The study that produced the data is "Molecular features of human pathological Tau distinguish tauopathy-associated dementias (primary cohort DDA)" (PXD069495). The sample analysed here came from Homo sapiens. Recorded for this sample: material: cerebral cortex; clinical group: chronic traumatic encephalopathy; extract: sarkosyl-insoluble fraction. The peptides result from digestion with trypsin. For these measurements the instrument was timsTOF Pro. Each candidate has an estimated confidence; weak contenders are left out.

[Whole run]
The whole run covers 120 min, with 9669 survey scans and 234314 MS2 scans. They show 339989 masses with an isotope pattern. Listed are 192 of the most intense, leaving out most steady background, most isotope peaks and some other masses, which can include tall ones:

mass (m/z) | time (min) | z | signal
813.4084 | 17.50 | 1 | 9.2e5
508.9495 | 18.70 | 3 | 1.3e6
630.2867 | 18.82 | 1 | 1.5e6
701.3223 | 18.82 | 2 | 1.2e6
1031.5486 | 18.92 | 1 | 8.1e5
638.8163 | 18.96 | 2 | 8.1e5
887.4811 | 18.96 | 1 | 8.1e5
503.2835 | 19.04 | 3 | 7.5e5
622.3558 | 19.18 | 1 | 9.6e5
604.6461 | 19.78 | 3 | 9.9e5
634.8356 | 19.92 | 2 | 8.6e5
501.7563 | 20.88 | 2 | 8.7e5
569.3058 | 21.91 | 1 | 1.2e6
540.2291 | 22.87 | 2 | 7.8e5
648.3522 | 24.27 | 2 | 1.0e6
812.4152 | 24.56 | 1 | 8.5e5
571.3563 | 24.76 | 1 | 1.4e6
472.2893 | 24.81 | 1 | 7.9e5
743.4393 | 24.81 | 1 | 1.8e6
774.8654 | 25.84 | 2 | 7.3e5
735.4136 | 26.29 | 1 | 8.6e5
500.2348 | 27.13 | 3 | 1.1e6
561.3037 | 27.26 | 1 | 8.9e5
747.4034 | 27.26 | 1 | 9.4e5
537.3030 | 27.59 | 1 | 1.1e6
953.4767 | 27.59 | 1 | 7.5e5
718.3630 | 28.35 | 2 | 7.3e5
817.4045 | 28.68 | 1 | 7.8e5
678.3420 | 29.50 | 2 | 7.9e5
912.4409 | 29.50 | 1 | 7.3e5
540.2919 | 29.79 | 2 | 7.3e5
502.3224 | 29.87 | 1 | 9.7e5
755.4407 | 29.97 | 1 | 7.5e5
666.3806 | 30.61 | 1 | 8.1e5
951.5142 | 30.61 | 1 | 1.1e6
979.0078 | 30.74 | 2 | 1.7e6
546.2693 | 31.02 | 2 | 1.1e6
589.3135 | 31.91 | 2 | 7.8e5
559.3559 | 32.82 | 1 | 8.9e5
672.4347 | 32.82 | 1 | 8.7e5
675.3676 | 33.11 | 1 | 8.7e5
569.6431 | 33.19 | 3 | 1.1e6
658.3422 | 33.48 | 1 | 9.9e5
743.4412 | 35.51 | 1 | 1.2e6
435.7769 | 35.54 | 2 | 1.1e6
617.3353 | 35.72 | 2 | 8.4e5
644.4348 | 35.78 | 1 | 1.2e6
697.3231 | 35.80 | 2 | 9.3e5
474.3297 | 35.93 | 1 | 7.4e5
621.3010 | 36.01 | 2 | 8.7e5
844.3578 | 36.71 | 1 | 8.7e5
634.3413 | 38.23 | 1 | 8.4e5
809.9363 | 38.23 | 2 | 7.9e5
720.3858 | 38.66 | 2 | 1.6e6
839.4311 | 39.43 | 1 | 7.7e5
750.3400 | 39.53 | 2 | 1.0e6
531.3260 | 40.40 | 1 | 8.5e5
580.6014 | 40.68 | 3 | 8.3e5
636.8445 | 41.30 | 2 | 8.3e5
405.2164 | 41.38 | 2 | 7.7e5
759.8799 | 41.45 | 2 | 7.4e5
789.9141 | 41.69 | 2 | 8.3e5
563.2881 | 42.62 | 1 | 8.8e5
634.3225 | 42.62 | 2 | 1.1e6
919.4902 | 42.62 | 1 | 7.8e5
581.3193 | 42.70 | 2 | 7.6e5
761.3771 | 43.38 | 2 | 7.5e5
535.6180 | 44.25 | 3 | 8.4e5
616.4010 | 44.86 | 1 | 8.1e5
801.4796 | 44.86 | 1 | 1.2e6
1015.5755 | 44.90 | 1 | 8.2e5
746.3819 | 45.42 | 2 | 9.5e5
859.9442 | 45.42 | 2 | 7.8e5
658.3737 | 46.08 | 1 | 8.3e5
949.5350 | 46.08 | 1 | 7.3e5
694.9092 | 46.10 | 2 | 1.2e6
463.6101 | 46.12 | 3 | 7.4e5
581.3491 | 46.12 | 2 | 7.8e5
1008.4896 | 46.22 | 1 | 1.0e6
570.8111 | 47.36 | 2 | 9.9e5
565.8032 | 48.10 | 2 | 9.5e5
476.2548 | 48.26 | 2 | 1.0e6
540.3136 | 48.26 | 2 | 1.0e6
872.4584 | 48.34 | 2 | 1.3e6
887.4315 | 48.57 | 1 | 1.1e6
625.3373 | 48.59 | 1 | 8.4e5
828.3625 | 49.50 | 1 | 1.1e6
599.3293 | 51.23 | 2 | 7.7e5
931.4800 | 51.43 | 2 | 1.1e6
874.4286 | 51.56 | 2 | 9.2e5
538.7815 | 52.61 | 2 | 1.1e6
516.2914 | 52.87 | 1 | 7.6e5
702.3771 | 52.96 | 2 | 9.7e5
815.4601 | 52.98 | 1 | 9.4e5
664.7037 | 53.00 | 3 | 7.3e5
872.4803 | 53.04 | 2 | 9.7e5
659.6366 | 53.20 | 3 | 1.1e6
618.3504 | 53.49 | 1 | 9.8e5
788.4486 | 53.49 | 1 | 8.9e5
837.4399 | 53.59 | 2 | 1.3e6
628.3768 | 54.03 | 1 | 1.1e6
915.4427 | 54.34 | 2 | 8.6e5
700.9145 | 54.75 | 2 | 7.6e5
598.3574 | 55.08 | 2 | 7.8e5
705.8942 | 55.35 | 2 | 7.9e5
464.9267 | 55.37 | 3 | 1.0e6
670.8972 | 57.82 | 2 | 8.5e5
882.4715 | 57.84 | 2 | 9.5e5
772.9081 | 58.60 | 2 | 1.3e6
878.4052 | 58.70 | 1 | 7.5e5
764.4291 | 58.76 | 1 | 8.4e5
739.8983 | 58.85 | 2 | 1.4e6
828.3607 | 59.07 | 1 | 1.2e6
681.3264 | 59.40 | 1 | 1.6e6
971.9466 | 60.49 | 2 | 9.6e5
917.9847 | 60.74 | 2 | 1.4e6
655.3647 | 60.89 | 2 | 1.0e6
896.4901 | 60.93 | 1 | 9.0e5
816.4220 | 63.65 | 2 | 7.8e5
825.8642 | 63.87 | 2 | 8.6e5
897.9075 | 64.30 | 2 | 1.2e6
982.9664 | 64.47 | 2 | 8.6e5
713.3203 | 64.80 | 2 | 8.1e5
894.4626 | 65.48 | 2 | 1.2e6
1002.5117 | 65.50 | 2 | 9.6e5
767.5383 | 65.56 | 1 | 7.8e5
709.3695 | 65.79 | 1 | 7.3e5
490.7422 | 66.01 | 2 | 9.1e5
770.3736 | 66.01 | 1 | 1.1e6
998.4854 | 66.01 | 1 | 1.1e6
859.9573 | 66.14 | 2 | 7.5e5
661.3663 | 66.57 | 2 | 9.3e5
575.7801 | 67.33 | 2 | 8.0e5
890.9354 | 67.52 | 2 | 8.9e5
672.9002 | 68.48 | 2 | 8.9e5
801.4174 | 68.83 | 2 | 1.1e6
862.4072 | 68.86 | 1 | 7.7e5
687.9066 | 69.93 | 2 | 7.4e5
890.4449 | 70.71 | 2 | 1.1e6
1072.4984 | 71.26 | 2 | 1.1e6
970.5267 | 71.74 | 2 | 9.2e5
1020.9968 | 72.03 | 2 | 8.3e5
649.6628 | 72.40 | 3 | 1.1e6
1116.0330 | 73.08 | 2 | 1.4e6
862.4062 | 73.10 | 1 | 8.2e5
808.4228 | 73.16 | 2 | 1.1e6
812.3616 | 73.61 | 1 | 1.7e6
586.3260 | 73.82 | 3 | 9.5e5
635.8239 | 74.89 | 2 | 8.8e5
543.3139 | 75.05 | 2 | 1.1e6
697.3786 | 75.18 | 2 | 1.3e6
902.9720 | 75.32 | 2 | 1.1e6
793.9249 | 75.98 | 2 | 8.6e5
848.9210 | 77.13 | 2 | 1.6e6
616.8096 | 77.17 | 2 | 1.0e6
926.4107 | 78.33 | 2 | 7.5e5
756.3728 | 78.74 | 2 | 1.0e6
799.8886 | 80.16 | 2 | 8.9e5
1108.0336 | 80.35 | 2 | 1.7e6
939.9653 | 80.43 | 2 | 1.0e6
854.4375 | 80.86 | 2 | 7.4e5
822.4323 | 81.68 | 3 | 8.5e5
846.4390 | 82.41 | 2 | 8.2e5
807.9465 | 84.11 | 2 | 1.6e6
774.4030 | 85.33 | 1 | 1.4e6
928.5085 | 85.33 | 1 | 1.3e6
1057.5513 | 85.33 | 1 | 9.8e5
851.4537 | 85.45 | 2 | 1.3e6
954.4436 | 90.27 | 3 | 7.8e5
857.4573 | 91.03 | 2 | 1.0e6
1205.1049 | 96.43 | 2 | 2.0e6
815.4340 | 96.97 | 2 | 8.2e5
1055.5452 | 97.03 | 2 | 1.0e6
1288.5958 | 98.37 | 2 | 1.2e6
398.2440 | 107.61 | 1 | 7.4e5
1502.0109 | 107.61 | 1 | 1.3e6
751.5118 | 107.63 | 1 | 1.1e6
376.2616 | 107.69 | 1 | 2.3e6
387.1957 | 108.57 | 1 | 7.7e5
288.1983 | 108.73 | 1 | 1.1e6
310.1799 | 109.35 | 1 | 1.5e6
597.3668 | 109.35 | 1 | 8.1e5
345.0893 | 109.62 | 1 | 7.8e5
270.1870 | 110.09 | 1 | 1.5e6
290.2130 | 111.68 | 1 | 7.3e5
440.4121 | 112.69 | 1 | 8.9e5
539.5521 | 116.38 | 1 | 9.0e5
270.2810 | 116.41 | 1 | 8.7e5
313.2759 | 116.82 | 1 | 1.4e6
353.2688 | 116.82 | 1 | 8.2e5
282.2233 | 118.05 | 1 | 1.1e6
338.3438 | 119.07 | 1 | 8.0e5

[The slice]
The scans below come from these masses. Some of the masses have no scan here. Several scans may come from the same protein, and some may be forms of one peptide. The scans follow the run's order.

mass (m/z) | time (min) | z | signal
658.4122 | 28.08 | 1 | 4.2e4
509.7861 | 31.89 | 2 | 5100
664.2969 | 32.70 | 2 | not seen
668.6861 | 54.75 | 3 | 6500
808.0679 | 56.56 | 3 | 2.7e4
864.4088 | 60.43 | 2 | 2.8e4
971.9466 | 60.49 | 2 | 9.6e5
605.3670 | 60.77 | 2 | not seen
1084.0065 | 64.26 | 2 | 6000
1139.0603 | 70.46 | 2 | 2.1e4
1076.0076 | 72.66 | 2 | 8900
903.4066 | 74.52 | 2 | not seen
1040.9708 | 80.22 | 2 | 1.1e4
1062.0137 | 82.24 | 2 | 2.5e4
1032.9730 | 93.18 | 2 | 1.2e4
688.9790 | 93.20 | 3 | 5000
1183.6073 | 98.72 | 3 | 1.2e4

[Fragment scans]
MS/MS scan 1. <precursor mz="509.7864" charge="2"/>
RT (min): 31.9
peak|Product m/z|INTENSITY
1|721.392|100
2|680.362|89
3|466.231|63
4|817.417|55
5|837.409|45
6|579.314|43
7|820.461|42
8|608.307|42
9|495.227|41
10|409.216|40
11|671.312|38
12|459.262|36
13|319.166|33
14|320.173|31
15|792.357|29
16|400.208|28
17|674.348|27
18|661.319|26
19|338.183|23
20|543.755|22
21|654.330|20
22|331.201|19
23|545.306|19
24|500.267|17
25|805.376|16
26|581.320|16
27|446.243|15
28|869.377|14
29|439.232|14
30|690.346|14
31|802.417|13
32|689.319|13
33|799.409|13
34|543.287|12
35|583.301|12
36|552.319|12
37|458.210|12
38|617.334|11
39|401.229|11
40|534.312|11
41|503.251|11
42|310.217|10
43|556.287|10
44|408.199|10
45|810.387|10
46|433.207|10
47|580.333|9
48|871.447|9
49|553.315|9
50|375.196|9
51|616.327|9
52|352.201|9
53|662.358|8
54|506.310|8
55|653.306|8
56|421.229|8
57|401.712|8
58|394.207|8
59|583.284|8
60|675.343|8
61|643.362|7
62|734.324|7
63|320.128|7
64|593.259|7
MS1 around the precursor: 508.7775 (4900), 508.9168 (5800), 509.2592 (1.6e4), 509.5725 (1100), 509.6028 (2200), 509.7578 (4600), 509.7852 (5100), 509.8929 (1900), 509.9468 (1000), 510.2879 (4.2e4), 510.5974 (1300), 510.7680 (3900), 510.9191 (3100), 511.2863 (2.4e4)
Possible peptides:
1) TPVLLSC[+71.0371]SK | 99%
Explained peaks: 352.201 y6-H2O++; 408.199 y3; 459.262 y8++; 495.227 y4; 608.307 y5; 721.392 y6; 820.461 y7
Likely co-fragmented peptide: SLHTLFGDK/2 at m/z 509.28, with 338.183 b3; 439.232 b4; 466.231 y4; 552.319 b5; 579.314 y5; 680.362 y6; 817.417 y7

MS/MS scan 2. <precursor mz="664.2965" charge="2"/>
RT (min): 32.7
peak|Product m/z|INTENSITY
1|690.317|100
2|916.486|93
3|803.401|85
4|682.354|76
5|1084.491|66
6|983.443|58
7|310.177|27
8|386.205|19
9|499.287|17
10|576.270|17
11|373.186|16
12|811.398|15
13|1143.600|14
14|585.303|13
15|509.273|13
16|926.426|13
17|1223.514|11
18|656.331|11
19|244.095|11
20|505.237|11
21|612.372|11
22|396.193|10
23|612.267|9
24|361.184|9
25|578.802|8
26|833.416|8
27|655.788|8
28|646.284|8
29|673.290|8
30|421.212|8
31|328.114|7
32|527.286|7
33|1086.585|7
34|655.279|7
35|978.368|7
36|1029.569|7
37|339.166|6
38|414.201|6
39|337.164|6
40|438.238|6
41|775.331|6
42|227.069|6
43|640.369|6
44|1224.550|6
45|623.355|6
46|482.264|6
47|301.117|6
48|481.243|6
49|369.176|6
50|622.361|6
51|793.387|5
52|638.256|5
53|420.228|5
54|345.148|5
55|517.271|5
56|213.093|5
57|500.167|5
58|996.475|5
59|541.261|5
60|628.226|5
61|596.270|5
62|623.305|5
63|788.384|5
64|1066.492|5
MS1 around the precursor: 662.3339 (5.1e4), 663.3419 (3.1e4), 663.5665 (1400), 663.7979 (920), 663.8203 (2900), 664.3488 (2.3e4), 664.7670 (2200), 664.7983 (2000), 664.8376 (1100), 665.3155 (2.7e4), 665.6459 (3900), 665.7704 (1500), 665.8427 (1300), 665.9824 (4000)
Possible peptides:
1) NETGDEPFQYK | 99%
Explained peaks: 227.069 b2-NH3; 244.095 b2; 310.177 y2; 328.114 b3-NH3; 373.186 internal PFQ; 421.212 y3-NH3; 438.238 y3; 500.167 b5-NH3; 585.303 y4; 628.226 b6-H2O; 655.279 prec-H2O++; 655.788 prec-NH3++; 682.354 y5; 793.387 y6-H2O; 811.398 y6; 926.426 y7; 983.443 y8; 1066.492 y9-H2O; 1084.491 y9

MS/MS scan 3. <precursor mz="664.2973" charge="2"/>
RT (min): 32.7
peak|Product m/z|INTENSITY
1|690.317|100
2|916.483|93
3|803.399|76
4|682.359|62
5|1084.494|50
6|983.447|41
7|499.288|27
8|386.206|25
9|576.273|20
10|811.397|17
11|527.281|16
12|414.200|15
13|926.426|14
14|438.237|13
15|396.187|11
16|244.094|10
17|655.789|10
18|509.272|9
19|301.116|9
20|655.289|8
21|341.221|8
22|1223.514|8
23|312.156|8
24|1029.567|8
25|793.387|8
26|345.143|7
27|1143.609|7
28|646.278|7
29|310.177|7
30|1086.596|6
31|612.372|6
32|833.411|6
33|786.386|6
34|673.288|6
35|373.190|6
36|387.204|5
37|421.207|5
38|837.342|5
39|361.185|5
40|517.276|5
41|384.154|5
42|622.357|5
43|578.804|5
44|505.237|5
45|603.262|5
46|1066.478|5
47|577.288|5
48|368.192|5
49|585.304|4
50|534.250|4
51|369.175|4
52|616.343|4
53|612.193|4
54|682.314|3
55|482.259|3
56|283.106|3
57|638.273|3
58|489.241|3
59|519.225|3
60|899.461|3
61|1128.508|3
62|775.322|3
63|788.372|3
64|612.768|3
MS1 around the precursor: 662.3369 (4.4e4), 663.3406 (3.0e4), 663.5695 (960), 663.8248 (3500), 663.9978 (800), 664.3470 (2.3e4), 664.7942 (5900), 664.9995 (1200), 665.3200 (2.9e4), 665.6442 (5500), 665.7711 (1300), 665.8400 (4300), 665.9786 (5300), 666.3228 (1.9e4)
The same precursor as scan 2 and at about the same time. Recurring here: scan 2's y2, y3, y4, y5, y6, y7, y8 and y9.
Possible peptides:
1) NETGDEPFQYK | 99%
Explained peaks: 244.094 b2; 310.177 y2; 345.143 b3; 373.190 internal PFQ; 384.154 b4-H2O; 421.207 y3-NH3; 438.237 y3; 585.304 y4; 655.289 prec-H2O++; 655.789 prec-NH3++; 682.359 y5; 793.387 y6-H2O; 811.397 y6; 926.426 y7; 983.447 y8; 1066.478 y9-H2O; 1084.494 y9

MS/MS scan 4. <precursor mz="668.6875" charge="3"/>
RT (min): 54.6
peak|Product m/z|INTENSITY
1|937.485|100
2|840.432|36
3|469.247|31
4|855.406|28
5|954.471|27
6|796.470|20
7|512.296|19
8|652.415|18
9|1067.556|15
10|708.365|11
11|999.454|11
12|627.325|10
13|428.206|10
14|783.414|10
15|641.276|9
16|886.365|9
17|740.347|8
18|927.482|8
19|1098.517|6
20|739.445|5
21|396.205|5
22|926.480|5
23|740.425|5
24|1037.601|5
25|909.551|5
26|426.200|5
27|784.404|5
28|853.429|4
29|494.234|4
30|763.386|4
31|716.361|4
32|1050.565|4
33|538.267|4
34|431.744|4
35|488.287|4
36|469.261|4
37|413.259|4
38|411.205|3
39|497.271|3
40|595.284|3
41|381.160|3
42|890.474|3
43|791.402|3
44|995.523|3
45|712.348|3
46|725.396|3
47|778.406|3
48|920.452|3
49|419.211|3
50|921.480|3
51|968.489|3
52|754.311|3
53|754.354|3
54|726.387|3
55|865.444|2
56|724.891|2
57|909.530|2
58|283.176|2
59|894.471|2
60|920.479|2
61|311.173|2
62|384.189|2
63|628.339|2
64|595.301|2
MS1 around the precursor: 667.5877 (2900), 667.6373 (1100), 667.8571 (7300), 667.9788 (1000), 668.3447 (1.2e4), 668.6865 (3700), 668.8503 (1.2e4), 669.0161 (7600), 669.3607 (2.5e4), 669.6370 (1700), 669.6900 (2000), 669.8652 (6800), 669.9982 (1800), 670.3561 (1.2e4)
Possible peptides:
1) TIDAHGLM[+15.9949]VLPGGVDVHTR | 99%
Explained peaks: 311.173 internal PGGV; 396.205 y3-NH3; 426.200 internal PGGVD; 428.206 b8++; 469.247 y9++; 512.296 y4; 538.267 b5; 595.284 b6; 627.325 y5; 708.365 b7; 724.891 y14-H2O++; 725.396 y14-H2O++ M+1; 726.387 y6; 783.414 y7; 791.402 b8-CH4SO; 840.432 y8; 855.406 b8; 890.474 b9-CH4SO; 920.452 y9-NH3; 926.480 a9; 937.485 y9; 954.471 b9; 1050.565 y10; 1067.556 b10

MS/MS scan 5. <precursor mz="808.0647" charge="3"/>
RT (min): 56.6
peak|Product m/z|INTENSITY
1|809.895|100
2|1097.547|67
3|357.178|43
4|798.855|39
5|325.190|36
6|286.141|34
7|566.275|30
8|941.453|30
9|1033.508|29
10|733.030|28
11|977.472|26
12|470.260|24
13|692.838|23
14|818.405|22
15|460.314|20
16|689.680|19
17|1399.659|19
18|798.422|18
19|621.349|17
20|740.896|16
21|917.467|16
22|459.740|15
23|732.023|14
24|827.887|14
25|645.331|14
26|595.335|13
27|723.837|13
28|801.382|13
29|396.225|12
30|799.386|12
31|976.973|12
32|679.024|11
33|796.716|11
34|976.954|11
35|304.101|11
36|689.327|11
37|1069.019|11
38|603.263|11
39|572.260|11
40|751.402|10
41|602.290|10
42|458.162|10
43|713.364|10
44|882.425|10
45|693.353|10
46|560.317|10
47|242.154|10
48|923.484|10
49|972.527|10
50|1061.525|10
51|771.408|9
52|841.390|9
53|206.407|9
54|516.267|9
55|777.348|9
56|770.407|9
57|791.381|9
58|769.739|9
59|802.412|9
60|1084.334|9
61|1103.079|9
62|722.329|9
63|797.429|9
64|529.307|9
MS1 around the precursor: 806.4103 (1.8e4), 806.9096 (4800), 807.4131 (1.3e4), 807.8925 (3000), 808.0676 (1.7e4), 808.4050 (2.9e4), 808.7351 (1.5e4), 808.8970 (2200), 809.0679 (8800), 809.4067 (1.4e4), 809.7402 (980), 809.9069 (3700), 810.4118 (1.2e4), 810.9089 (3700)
Possible peptides:
1) DLGALAQVHAEN[+0.9840]GDIVEEEQKR | 85%
Explained peaks: 286.141 b3; 357.178 b4; 470.260 b5; 560.317 y4; 602.290 b12-NH3++; 723.837 y12++; 751.402 b8-NH3; 801.382 y6-NH3; 818.405 y6; 827.887 y14++; 917.467 y7; 941.453 y16++; 976.973 y17++; 977.472 y17++ M+1; 1033.508 y18++; 1069.019 y19++; 1097.547 y20++

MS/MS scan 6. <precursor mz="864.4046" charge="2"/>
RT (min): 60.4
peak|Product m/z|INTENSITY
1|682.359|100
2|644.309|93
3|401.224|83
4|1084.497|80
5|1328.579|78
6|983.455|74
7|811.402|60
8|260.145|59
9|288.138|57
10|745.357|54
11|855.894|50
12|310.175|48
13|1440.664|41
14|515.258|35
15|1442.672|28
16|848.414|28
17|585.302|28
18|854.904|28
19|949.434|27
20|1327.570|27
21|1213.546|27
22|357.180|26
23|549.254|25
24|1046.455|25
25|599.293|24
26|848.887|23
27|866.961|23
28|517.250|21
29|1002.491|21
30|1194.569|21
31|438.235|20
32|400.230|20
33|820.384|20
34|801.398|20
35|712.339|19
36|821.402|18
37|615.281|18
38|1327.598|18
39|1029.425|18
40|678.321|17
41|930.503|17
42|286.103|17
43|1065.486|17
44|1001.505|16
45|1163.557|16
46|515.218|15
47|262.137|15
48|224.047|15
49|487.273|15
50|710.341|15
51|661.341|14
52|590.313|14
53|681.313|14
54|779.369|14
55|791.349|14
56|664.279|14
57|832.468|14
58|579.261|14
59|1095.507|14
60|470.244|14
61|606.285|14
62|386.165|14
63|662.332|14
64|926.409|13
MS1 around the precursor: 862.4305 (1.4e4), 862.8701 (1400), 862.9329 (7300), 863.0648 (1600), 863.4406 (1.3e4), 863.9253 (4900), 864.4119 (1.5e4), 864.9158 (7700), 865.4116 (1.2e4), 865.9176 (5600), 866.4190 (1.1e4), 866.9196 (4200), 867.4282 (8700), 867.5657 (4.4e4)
Relative to scan 3, the neutral mass is about 400.21 Da heavier. Shared peaks include scan 3's y2, y3, y4, y5, y6, y7, y8 and y9. Moved by the same mass: that scan's b2 to 644.309 (b5 here), b3 to 745.357 (b6 here).
Possible peptides:
1) C[+71.0371]LLNETGDEPFQYK | 99%
Explained peaks: 260.145 a2; 288.138 b2; 310.175 y2; 357.180 internal LNE; 401.224 b3; 438.235 y3; 487.273 a4; 515.258 b4; 585.302 y4; 644.309 b5; 682.359 y5; 745.357 b6; 811.402 y6; 855.894 prec-NH3++; 926.409 y7; 983.455 y8; 1029.425 b9-NH3; 1046.455 b9; 1084.497 y9; 1213.546 y10; 1327.570 y11; 1440.664 y12

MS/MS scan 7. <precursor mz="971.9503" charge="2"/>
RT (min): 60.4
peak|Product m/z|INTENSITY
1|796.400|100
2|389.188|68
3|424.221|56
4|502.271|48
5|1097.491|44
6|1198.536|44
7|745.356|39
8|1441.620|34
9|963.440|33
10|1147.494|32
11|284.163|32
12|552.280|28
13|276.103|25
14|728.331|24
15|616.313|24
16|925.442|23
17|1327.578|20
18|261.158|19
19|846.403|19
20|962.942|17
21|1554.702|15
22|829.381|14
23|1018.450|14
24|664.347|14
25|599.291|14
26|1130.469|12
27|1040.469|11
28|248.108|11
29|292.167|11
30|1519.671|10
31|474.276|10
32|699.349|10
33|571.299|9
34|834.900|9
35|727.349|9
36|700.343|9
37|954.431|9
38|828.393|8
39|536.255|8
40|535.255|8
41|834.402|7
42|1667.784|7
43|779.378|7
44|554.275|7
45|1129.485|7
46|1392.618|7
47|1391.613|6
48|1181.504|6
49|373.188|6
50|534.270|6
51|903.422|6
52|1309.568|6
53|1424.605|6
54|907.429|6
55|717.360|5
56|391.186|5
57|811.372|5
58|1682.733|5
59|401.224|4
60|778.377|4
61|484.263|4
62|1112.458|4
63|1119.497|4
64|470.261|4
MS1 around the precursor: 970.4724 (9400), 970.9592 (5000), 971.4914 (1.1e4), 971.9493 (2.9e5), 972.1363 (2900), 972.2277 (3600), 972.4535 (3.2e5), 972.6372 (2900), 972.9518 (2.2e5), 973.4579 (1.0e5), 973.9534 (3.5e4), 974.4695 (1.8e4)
Possible peptides:
1) TC[+71.0371]LLNETGDEPFQYKN | 99%
Explained peaks: 248.108 a2; 261.158 y2; 276.103 b2; 292.167 internal YK; 373.188 internal PFQ; 389.188 b3; 401.224 internal C[+71.0371]LL; 424.221 y3; 470.261 internal LLNE; 474.276 a4; 484.263 b4-H2O; 502.271 b4; 534.270 y4-H2O; 535.255 y4-NH3; 552.280 y4; 599.291 b5-NH3; 616.313 b5; 664.347 internal PFQYK; 699.349 y5; 717.360 a6; 727.349 b6-H2O; 728.331 b6-NH3; 745.356 b6; 779.378 y6-NH3; 796.400 y6; 828.393 b7-H2O; 829.381 b7-NH3; 834.402 y14++; 834.900 y14++ M+1; 846.403 b7; 903.422 b8; 907.429 y7-H2O; 925.442 y7; 962.942 prec-H2O++; 963.440 prec-NH3++; 1018.450 b9; 1040.469 y8; 1097.491 y9; 1119.497 a10; 1129.485 b10-H2O; 1130.469 b10-NH3; 1147.494 b10; 1181.504 y10-NH3; 1198.536 y10; 1309.568 y11-H2O; 1327.578 y11; 1391.613 b12; 1392.618 b12 M+1; 1424.605 y12-NH3; 1441.620 y12; 1519.671 b13; 1554.702 y13; 1667.784 y14; 1682.733 b14

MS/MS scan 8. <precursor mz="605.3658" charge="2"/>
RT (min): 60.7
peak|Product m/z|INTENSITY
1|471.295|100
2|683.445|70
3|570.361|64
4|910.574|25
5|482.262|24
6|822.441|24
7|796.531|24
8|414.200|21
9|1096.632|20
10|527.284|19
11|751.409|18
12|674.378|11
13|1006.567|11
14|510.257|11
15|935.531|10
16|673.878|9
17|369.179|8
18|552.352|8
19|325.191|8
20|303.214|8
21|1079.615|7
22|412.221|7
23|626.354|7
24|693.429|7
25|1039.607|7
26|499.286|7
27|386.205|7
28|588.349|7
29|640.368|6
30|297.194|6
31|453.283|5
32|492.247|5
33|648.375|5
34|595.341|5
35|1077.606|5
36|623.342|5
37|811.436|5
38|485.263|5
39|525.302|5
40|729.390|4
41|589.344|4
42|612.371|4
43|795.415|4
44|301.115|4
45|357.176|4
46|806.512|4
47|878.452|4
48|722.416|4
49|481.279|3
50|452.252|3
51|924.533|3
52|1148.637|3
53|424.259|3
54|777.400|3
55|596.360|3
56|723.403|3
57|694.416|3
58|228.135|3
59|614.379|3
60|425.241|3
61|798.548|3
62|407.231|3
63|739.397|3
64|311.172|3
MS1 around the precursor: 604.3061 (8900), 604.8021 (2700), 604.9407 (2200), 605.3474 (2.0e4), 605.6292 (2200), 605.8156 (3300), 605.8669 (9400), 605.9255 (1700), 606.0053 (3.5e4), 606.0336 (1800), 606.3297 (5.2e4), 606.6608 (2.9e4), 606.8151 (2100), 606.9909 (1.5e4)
Possible peptides:
1) IGENLIVPGGIK | 99%
Explained peaks: 228.135 internal NL; 301.115 internal GEN; 311.172 internal VPGG; 357.176 internal ENL; 386.205 a4; 414.200 b4; 471.295 y5; 499.286 a5; 510.257 b5-NH3; 527.284 b5; 570.361 y6; 596.360 prec-H2O++; 612.371 a6; 623.342 b6-NH3; 640.368 b6; 683.445 y7; 722.416 b7-NH3; 796.531 y8; 910.574 y9; 1039.607 y10; 1079.615 y11-NH3; 1096.632 y11

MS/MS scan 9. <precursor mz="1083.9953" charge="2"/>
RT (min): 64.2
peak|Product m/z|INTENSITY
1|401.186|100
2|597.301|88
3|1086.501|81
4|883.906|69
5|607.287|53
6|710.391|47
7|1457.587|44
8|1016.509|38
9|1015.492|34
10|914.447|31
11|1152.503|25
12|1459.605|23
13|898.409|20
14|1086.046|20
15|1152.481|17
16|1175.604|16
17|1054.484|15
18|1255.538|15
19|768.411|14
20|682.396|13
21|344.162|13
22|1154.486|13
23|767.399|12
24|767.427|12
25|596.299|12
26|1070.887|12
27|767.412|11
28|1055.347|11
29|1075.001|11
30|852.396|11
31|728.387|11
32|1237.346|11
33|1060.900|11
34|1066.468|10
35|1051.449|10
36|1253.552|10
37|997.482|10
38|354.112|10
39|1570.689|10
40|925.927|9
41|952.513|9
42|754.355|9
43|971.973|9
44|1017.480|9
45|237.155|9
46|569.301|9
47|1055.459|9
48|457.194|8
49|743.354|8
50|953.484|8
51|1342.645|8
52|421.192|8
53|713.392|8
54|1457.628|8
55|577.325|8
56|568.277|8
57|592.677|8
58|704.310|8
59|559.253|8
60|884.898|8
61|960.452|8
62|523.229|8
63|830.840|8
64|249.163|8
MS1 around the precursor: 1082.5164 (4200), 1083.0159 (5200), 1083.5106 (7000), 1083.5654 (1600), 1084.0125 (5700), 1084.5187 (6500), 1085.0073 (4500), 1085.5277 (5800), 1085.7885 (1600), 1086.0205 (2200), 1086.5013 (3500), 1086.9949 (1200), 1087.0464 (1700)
Possible peptides:
1) [+27.9949]-LQMPVLGM[+15.9949]TPADDFC[+71.0371]QGTK | 90%
Explained peaks: 401.186 b3; 597.301 b5; 607.287 y5; 682.396 a6; 710.391 b6; 754.355 y6; 767.412 b7; 883.906 y16++; 914.447 b8; 997.482 b9-H2O; 1015.492 b9; 1055.459 y9; 1075.001 prec-H2O++; 1152.503 y10; 1253.552 y11; 1457.587 y13; 1570.689 y14

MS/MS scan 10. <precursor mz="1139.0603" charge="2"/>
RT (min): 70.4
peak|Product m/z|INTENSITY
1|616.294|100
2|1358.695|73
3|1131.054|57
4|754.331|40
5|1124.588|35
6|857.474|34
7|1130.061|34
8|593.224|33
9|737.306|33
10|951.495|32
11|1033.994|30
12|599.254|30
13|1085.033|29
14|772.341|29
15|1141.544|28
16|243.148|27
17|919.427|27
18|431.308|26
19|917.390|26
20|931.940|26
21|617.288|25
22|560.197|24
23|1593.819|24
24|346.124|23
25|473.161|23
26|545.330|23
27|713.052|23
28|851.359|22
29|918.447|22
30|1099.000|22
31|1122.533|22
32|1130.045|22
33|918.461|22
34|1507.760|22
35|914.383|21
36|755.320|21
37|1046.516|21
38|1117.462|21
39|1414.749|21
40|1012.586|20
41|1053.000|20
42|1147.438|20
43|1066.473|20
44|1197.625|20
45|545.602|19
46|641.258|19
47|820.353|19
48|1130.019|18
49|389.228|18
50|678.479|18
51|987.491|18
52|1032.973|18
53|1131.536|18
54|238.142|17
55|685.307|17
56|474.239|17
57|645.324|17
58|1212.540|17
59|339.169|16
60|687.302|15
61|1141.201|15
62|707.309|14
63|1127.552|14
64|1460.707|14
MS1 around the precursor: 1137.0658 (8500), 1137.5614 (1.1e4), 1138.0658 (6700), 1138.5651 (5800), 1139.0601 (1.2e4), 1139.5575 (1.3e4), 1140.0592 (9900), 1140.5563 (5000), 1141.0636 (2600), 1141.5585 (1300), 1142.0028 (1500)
Possible peptides:
1) IVNDDQSFYADVHVEDGLIK | 90%
Explained peaks: 473.161 internal NDDQ; 545.330 y5; 685.307 b6; 754.331 b7-H2O; 755.320 b7-NH3; 772.341 b7; 918.447 y16++; 919.427 b8; 1032.973 y18++; 1124.588 y10; 1130.045 prec-H2O++; 1358.695 y12

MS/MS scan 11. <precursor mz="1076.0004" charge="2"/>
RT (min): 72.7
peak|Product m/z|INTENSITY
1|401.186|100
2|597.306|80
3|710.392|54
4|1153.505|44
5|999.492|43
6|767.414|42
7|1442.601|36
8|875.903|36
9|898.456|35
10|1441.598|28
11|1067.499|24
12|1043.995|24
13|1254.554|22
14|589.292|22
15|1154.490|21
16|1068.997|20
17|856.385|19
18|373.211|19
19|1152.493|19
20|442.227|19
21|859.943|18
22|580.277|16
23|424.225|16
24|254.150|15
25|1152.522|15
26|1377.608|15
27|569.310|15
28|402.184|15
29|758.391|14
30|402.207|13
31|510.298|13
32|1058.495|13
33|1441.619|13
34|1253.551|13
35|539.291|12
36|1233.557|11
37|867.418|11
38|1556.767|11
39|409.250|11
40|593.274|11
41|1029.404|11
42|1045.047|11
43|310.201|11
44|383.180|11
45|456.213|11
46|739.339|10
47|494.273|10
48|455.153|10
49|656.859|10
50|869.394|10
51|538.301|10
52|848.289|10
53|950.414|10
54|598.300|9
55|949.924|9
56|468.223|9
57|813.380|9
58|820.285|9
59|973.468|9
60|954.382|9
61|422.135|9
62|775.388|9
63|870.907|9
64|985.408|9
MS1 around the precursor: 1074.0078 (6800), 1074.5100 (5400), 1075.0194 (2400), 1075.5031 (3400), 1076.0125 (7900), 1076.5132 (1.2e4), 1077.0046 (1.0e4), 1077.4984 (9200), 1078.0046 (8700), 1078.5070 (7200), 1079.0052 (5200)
Possible peptides:
1) [+27.9949]-LQMPVLGMTPADDFC[+71.0371]QGTK | 40%
Explained peaks: 383.180 b3-H2O; 401.186 b3; 569.310 a5; 580.277 b5-NH3; 597.306 b5; 710.392 b6; 767.414 b7; 869.394 y7; 875.903 y16++; 898.456 b8; 999.492 b9; 1067.499 prec-NH3++; 1152.493 y10; 1253.551 y11; 1441.619 y13

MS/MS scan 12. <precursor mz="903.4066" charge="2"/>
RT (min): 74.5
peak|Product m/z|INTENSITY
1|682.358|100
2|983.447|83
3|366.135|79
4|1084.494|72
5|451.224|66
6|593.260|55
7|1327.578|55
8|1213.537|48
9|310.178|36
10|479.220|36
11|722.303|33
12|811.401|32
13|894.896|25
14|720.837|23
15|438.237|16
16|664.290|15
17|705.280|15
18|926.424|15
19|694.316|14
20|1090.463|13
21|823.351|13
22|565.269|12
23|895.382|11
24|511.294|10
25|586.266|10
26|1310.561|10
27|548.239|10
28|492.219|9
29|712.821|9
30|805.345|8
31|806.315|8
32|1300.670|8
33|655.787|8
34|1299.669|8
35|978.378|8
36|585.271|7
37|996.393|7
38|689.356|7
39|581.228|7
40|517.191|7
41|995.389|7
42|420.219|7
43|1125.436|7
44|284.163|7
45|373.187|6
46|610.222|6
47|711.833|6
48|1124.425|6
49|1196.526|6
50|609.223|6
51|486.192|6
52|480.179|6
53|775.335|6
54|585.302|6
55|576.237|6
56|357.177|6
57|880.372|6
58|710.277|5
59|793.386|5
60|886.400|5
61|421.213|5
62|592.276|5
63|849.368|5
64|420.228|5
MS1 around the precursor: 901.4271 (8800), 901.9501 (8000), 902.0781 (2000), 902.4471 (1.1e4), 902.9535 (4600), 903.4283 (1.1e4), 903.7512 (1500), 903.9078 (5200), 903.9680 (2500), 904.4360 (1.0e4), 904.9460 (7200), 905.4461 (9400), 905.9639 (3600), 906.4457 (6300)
Against scan 6, this peptide measures about 78.00 Da heavier. Shared peaks include that scan's y4, y5, y6, y7, y8, y9, y10 and y11. Shifted by that mass: scan 6's b2 to 366.135 (b3 here), b3 to 479.220 (b4 here), b4 to 593.260 (b5 here), b5 to 722.303 (b6 here), b6 to 823.351 (b7 here).
Possible peptides:
1) TC[+47.9847]LLNETGDEPFQYK | 85%
Explained peaks: 310.178 y2; 357.177 internal LNE; 366.135 b3; 373.187 internal PFQ; 421.213 y3-NH3; 438.237 y3; 451.224 a4; 479.220 b4; 492.219 y8++; 565.269 a5; 576.237 b5-NH3; 585.302 y4; 593.260 b5; 655.787 y11-NH3++; 664.290 y11++; 682.358 y5; 705.280 b6-NH3; 711.833 y12-H2O++; 720.837 y12++; 722.303 b6; 793.386 y6-H2O; 805.345 b7-H2O; 806.315 b7-NH3; 811.401 y6; 823.351 b7; 880.372 b8; 894.896 prec-NH3++; 926.424 y7; 978.378 b9-NH3; 983.447 y8; 995.389 b9; 996.393 b9 M+1; 1084.494 y9; 1124.425 b10; 1125.436 b10 M+1; 1196.526 y10-NH3; 1213.537 y10; 1310.561 y11-NH3; 1327.578 y11

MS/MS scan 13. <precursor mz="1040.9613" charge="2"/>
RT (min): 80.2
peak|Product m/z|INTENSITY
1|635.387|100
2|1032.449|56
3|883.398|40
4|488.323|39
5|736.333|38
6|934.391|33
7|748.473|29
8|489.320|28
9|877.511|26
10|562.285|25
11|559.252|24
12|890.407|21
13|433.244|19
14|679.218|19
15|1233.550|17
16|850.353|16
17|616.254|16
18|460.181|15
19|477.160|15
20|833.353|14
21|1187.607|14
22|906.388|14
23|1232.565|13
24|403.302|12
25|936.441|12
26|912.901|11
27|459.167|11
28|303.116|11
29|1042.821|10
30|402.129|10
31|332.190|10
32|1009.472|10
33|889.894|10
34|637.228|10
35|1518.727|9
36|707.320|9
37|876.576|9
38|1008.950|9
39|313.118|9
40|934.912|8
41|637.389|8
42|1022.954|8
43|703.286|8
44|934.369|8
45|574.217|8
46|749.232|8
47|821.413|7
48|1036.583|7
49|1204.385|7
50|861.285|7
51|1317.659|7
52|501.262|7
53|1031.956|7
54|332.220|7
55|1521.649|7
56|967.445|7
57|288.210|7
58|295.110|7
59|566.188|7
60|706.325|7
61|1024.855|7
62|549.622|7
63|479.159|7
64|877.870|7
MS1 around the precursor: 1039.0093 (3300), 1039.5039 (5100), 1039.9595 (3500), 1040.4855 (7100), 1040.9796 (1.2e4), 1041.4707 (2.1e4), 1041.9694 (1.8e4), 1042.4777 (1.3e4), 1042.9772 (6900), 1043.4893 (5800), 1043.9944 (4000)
Possible peptides:
1) C[+71.0371]QC[+71.0371]SDSQM[+15.9949]YEIFSIIR | 99%
Explained peaks: 303.116 b2; 477.160 b3; 488.323 y4; 635.387 y5; 679.218 b5; 748.473 y6; 749.232 b6-NH3; 877.511 y7; 889.894 y14++; 1031.956 prec-H2O++; 1032.449 prec-NH3++; 1187.607 y9; 1204.385 b9

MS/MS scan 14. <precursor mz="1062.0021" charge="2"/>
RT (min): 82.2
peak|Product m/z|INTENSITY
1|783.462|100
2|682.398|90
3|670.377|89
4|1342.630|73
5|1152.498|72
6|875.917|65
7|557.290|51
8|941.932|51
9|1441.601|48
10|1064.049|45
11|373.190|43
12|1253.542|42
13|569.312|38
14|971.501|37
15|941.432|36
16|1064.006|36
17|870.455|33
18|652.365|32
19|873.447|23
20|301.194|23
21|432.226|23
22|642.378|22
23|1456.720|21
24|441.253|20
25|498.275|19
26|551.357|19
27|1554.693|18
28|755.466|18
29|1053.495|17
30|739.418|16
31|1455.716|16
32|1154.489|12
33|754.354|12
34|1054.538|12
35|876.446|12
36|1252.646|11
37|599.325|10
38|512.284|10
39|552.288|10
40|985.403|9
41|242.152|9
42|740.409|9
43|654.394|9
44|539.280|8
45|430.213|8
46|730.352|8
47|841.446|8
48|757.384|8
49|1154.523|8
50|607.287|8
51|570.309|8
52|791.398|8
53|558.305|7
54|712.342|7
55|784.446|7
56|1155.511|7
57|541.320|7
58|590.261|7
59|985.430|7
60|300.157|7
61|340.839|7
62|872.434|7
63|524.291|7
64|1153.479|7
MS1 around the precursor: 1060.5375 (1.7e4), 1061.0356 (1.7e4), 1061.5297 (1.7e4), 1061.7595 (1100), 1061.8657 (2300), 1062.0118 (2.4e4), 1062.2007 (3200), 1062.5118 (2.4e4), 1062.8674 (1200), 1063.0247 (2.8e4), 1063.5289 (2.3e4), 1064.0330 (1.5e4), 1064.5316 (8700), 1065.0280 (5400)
Relative to scan 9, the neutral mass is about 43.99 Da lighter. Recurring here: scan 9's y5, y6, y10 and y11. Shifted by that mass: scan 9's b8 to 870.455, b9 to 971.501.
Possible peptides:
1) LQMPVLGMTPADDFC[+71.0371]QGTK | 99%
Explained peaks: 242.152 b2; 373.190 b3; 441.253 internal MPVL; 498.275 internal PVLGM; 541.320 a5; 552.288 b5-NH3; 569.312 b5; 590.261 y5-NH3; 599.325 internal PVLGMT; 607.287 y5; 682.398 b6; 739.418 b7; 754.354 y6; 870.455 b8; 875.917 y16++; 941.432 y17++; 941.932 y17++ M+1; 971.501 b9; 1053.495 prec-NH3++; 1152.498 y10; 1253.542 y11; 1441.601 y13; 1554.693 y14

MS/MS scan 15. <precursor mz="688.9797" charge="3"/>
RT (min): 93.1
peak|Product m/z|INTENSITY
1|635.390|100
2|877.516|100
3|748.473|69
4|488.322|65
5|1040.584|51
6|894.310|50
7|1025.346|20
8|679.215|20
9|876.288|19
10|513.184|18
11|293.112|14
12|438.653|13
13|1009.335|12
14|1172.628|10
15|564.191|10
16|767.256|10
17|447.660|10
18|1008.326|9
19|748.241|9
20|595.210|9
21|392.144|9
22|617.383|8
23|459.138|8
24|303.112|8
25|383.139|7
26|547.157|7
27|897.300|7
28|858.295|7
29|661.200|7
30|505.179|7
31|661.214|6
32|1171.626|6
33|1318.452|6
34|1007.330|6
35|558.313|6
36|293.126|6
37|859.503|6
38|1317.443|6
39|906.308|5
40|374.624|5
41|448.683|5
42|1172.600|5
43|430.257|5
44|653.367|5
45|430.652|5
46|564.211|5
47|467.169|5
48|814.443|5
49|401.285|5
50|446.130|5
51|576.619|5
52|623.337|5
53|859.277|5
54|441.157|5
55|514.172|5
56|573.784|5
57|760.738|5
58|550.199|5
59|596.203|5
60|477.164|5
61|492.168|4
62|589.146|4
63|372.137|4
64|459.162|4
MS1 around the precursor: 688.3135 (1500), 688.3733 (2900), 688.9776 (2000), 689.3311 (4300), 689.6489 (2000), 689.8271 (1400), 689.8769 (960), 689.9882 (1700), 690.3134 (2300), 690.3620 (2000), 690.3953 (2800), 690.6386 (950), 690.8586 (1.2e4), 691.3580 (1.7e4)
Against scan 13, the neutral mass is about 15.99 Da lighter. Recurring here: that scan's b2, b3, b5, y4, y5, y6 and y7. Shifted by that mass: scan 13's y9 to 1171.626.
Possible peptides:
1) C[+71.0371]QC[+71.0371]SDSQMYEIFSIIR | 99%
Explained peaks: 293.112 internal YE; 303.112 b2; 401.285 y3; 430.257 y7-H2O++; 477.164 b3; 488.322 y4; 547.157 b4-NH3; 564.191 b4; 617.383 y5-H2O; 635.390 y5; 661.214 b5-H2O; 679.215 b5; 748.241 b6-H2O; 748.473 y6; 859.503 y7-H2O; 876.288 b7-H2O; 877.516 y7; 894.310 b7; 1007.330 b8-H2O; 1008.326 b8-NH3; 1025.346 b8; 1040.584 y8; 1171.626 y9; 1317.443 b10; 1318.452 b10 M+1

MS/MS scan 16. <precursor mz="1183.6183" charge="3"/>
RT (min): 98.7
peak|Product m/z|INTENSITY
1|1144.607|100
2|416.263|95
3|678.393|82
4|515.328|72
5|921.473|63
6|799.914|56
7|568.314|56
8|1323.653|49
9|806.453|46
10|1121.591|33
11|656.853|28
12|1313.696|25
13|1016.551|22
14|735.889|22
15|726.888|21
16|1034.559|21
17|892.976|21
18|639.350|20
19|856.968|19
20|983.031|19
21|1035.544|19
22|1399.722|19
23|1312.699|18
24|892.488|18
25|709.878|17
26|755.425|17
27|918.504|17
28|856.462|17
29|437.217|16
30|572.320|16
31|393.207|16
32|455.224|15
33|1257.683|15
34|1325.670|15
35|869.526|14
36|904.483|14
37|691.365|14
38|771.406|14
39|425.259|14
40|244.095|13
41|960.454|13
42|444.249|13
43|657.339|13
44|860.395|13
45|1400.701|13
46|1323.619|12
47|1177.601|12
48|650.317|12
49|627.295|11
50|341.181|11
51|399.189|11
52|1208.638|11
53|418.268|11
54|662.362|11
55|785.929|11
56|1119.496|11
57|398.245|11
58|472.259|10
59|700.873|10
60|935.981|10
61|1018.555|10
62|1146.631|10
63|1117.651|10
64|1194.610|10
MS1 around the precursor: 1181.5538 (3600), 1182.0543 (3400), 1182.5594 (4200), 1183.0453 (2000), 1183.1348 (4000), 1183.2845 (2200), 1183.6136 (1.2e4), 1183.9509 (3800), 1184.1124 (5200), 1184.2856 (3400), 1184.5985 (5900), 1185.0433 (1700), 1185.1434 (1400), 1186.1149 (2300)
Possible peptides: no reliable match

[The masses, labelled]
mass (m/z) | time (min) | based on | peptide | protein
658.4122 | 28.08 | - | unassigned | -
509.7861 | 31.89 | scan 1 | TPVLLSC[+71.0371]SK | ALS2
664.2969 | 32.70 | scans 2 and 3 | NETGDEPFQYK | GLUL
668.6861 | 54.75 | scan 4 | TIDAHGLM[+15.9949]VLPGGVDVHTR | DPYSL4
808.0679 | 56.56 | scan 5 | DLGALAQVHAEN[+0.9840]GDIVEEEQKR | DPYSL4
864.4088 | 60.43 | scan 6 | C[+71.0371]LLNETGDEPFQYK | GLUL
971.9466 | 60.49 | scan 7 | TC[+71.0371]LLNETGDEPFQYKN | GLUL
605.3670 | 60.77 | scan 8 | IGENLIVPGGIK | DPYSL4
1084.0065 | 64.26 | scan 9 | [+27.9949]-LQMPVLGM[+15.9949]TPADDFC[+71.0371]QGTK | DPYSL4
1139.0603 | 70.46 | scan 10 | IVNDDQSFYADVHVEDGLIK | DPYSL4
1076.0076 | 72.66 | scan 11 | [+27.9949]-LQMPVLGMTPADDFC[+71.0371]QGTK (only a guess) | DPYSL4, if the peptide is right
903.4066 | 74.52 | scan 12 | TC[+47.9847]LLNETGDEPFQYK | GLUL
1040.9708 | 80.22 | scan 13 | C[+71.0371]QC[+71.0371]SDSQM[+15.9949]YEIFSIIR | DPYSL4
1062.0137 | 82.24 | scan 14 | LQMPVLGMTPADDFC[+71.0371]QGTK | DPYSL4
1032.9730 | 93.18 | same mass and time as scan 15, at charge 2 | C[+71.0371]QC[+71.0371]SDSQMYEIFSIIR | DPYSL4
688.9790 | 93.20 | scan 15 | C[+71.0371]QC[+71.0371]SDSQMYEIFSIIR | DPYSL4
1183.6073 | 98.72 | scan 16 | unassigned | -

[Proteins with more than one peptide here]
- Scans 2, 3, 6, 7 and 12: 4 peptides of Glutamine synthetase (GLUL, P15104). These scans cover residues 358-373 of its 373 residues.
- Scans 4, 5, 8, 9, 10, 13, 14 and 15: 6 peptides of Dihydropyrimidinase-related protein 4 (DPYSL4, O14531). These scans cover residues 24-43, 45-94 and 174-211 of its 572 residues. Scan 11 may belong here too.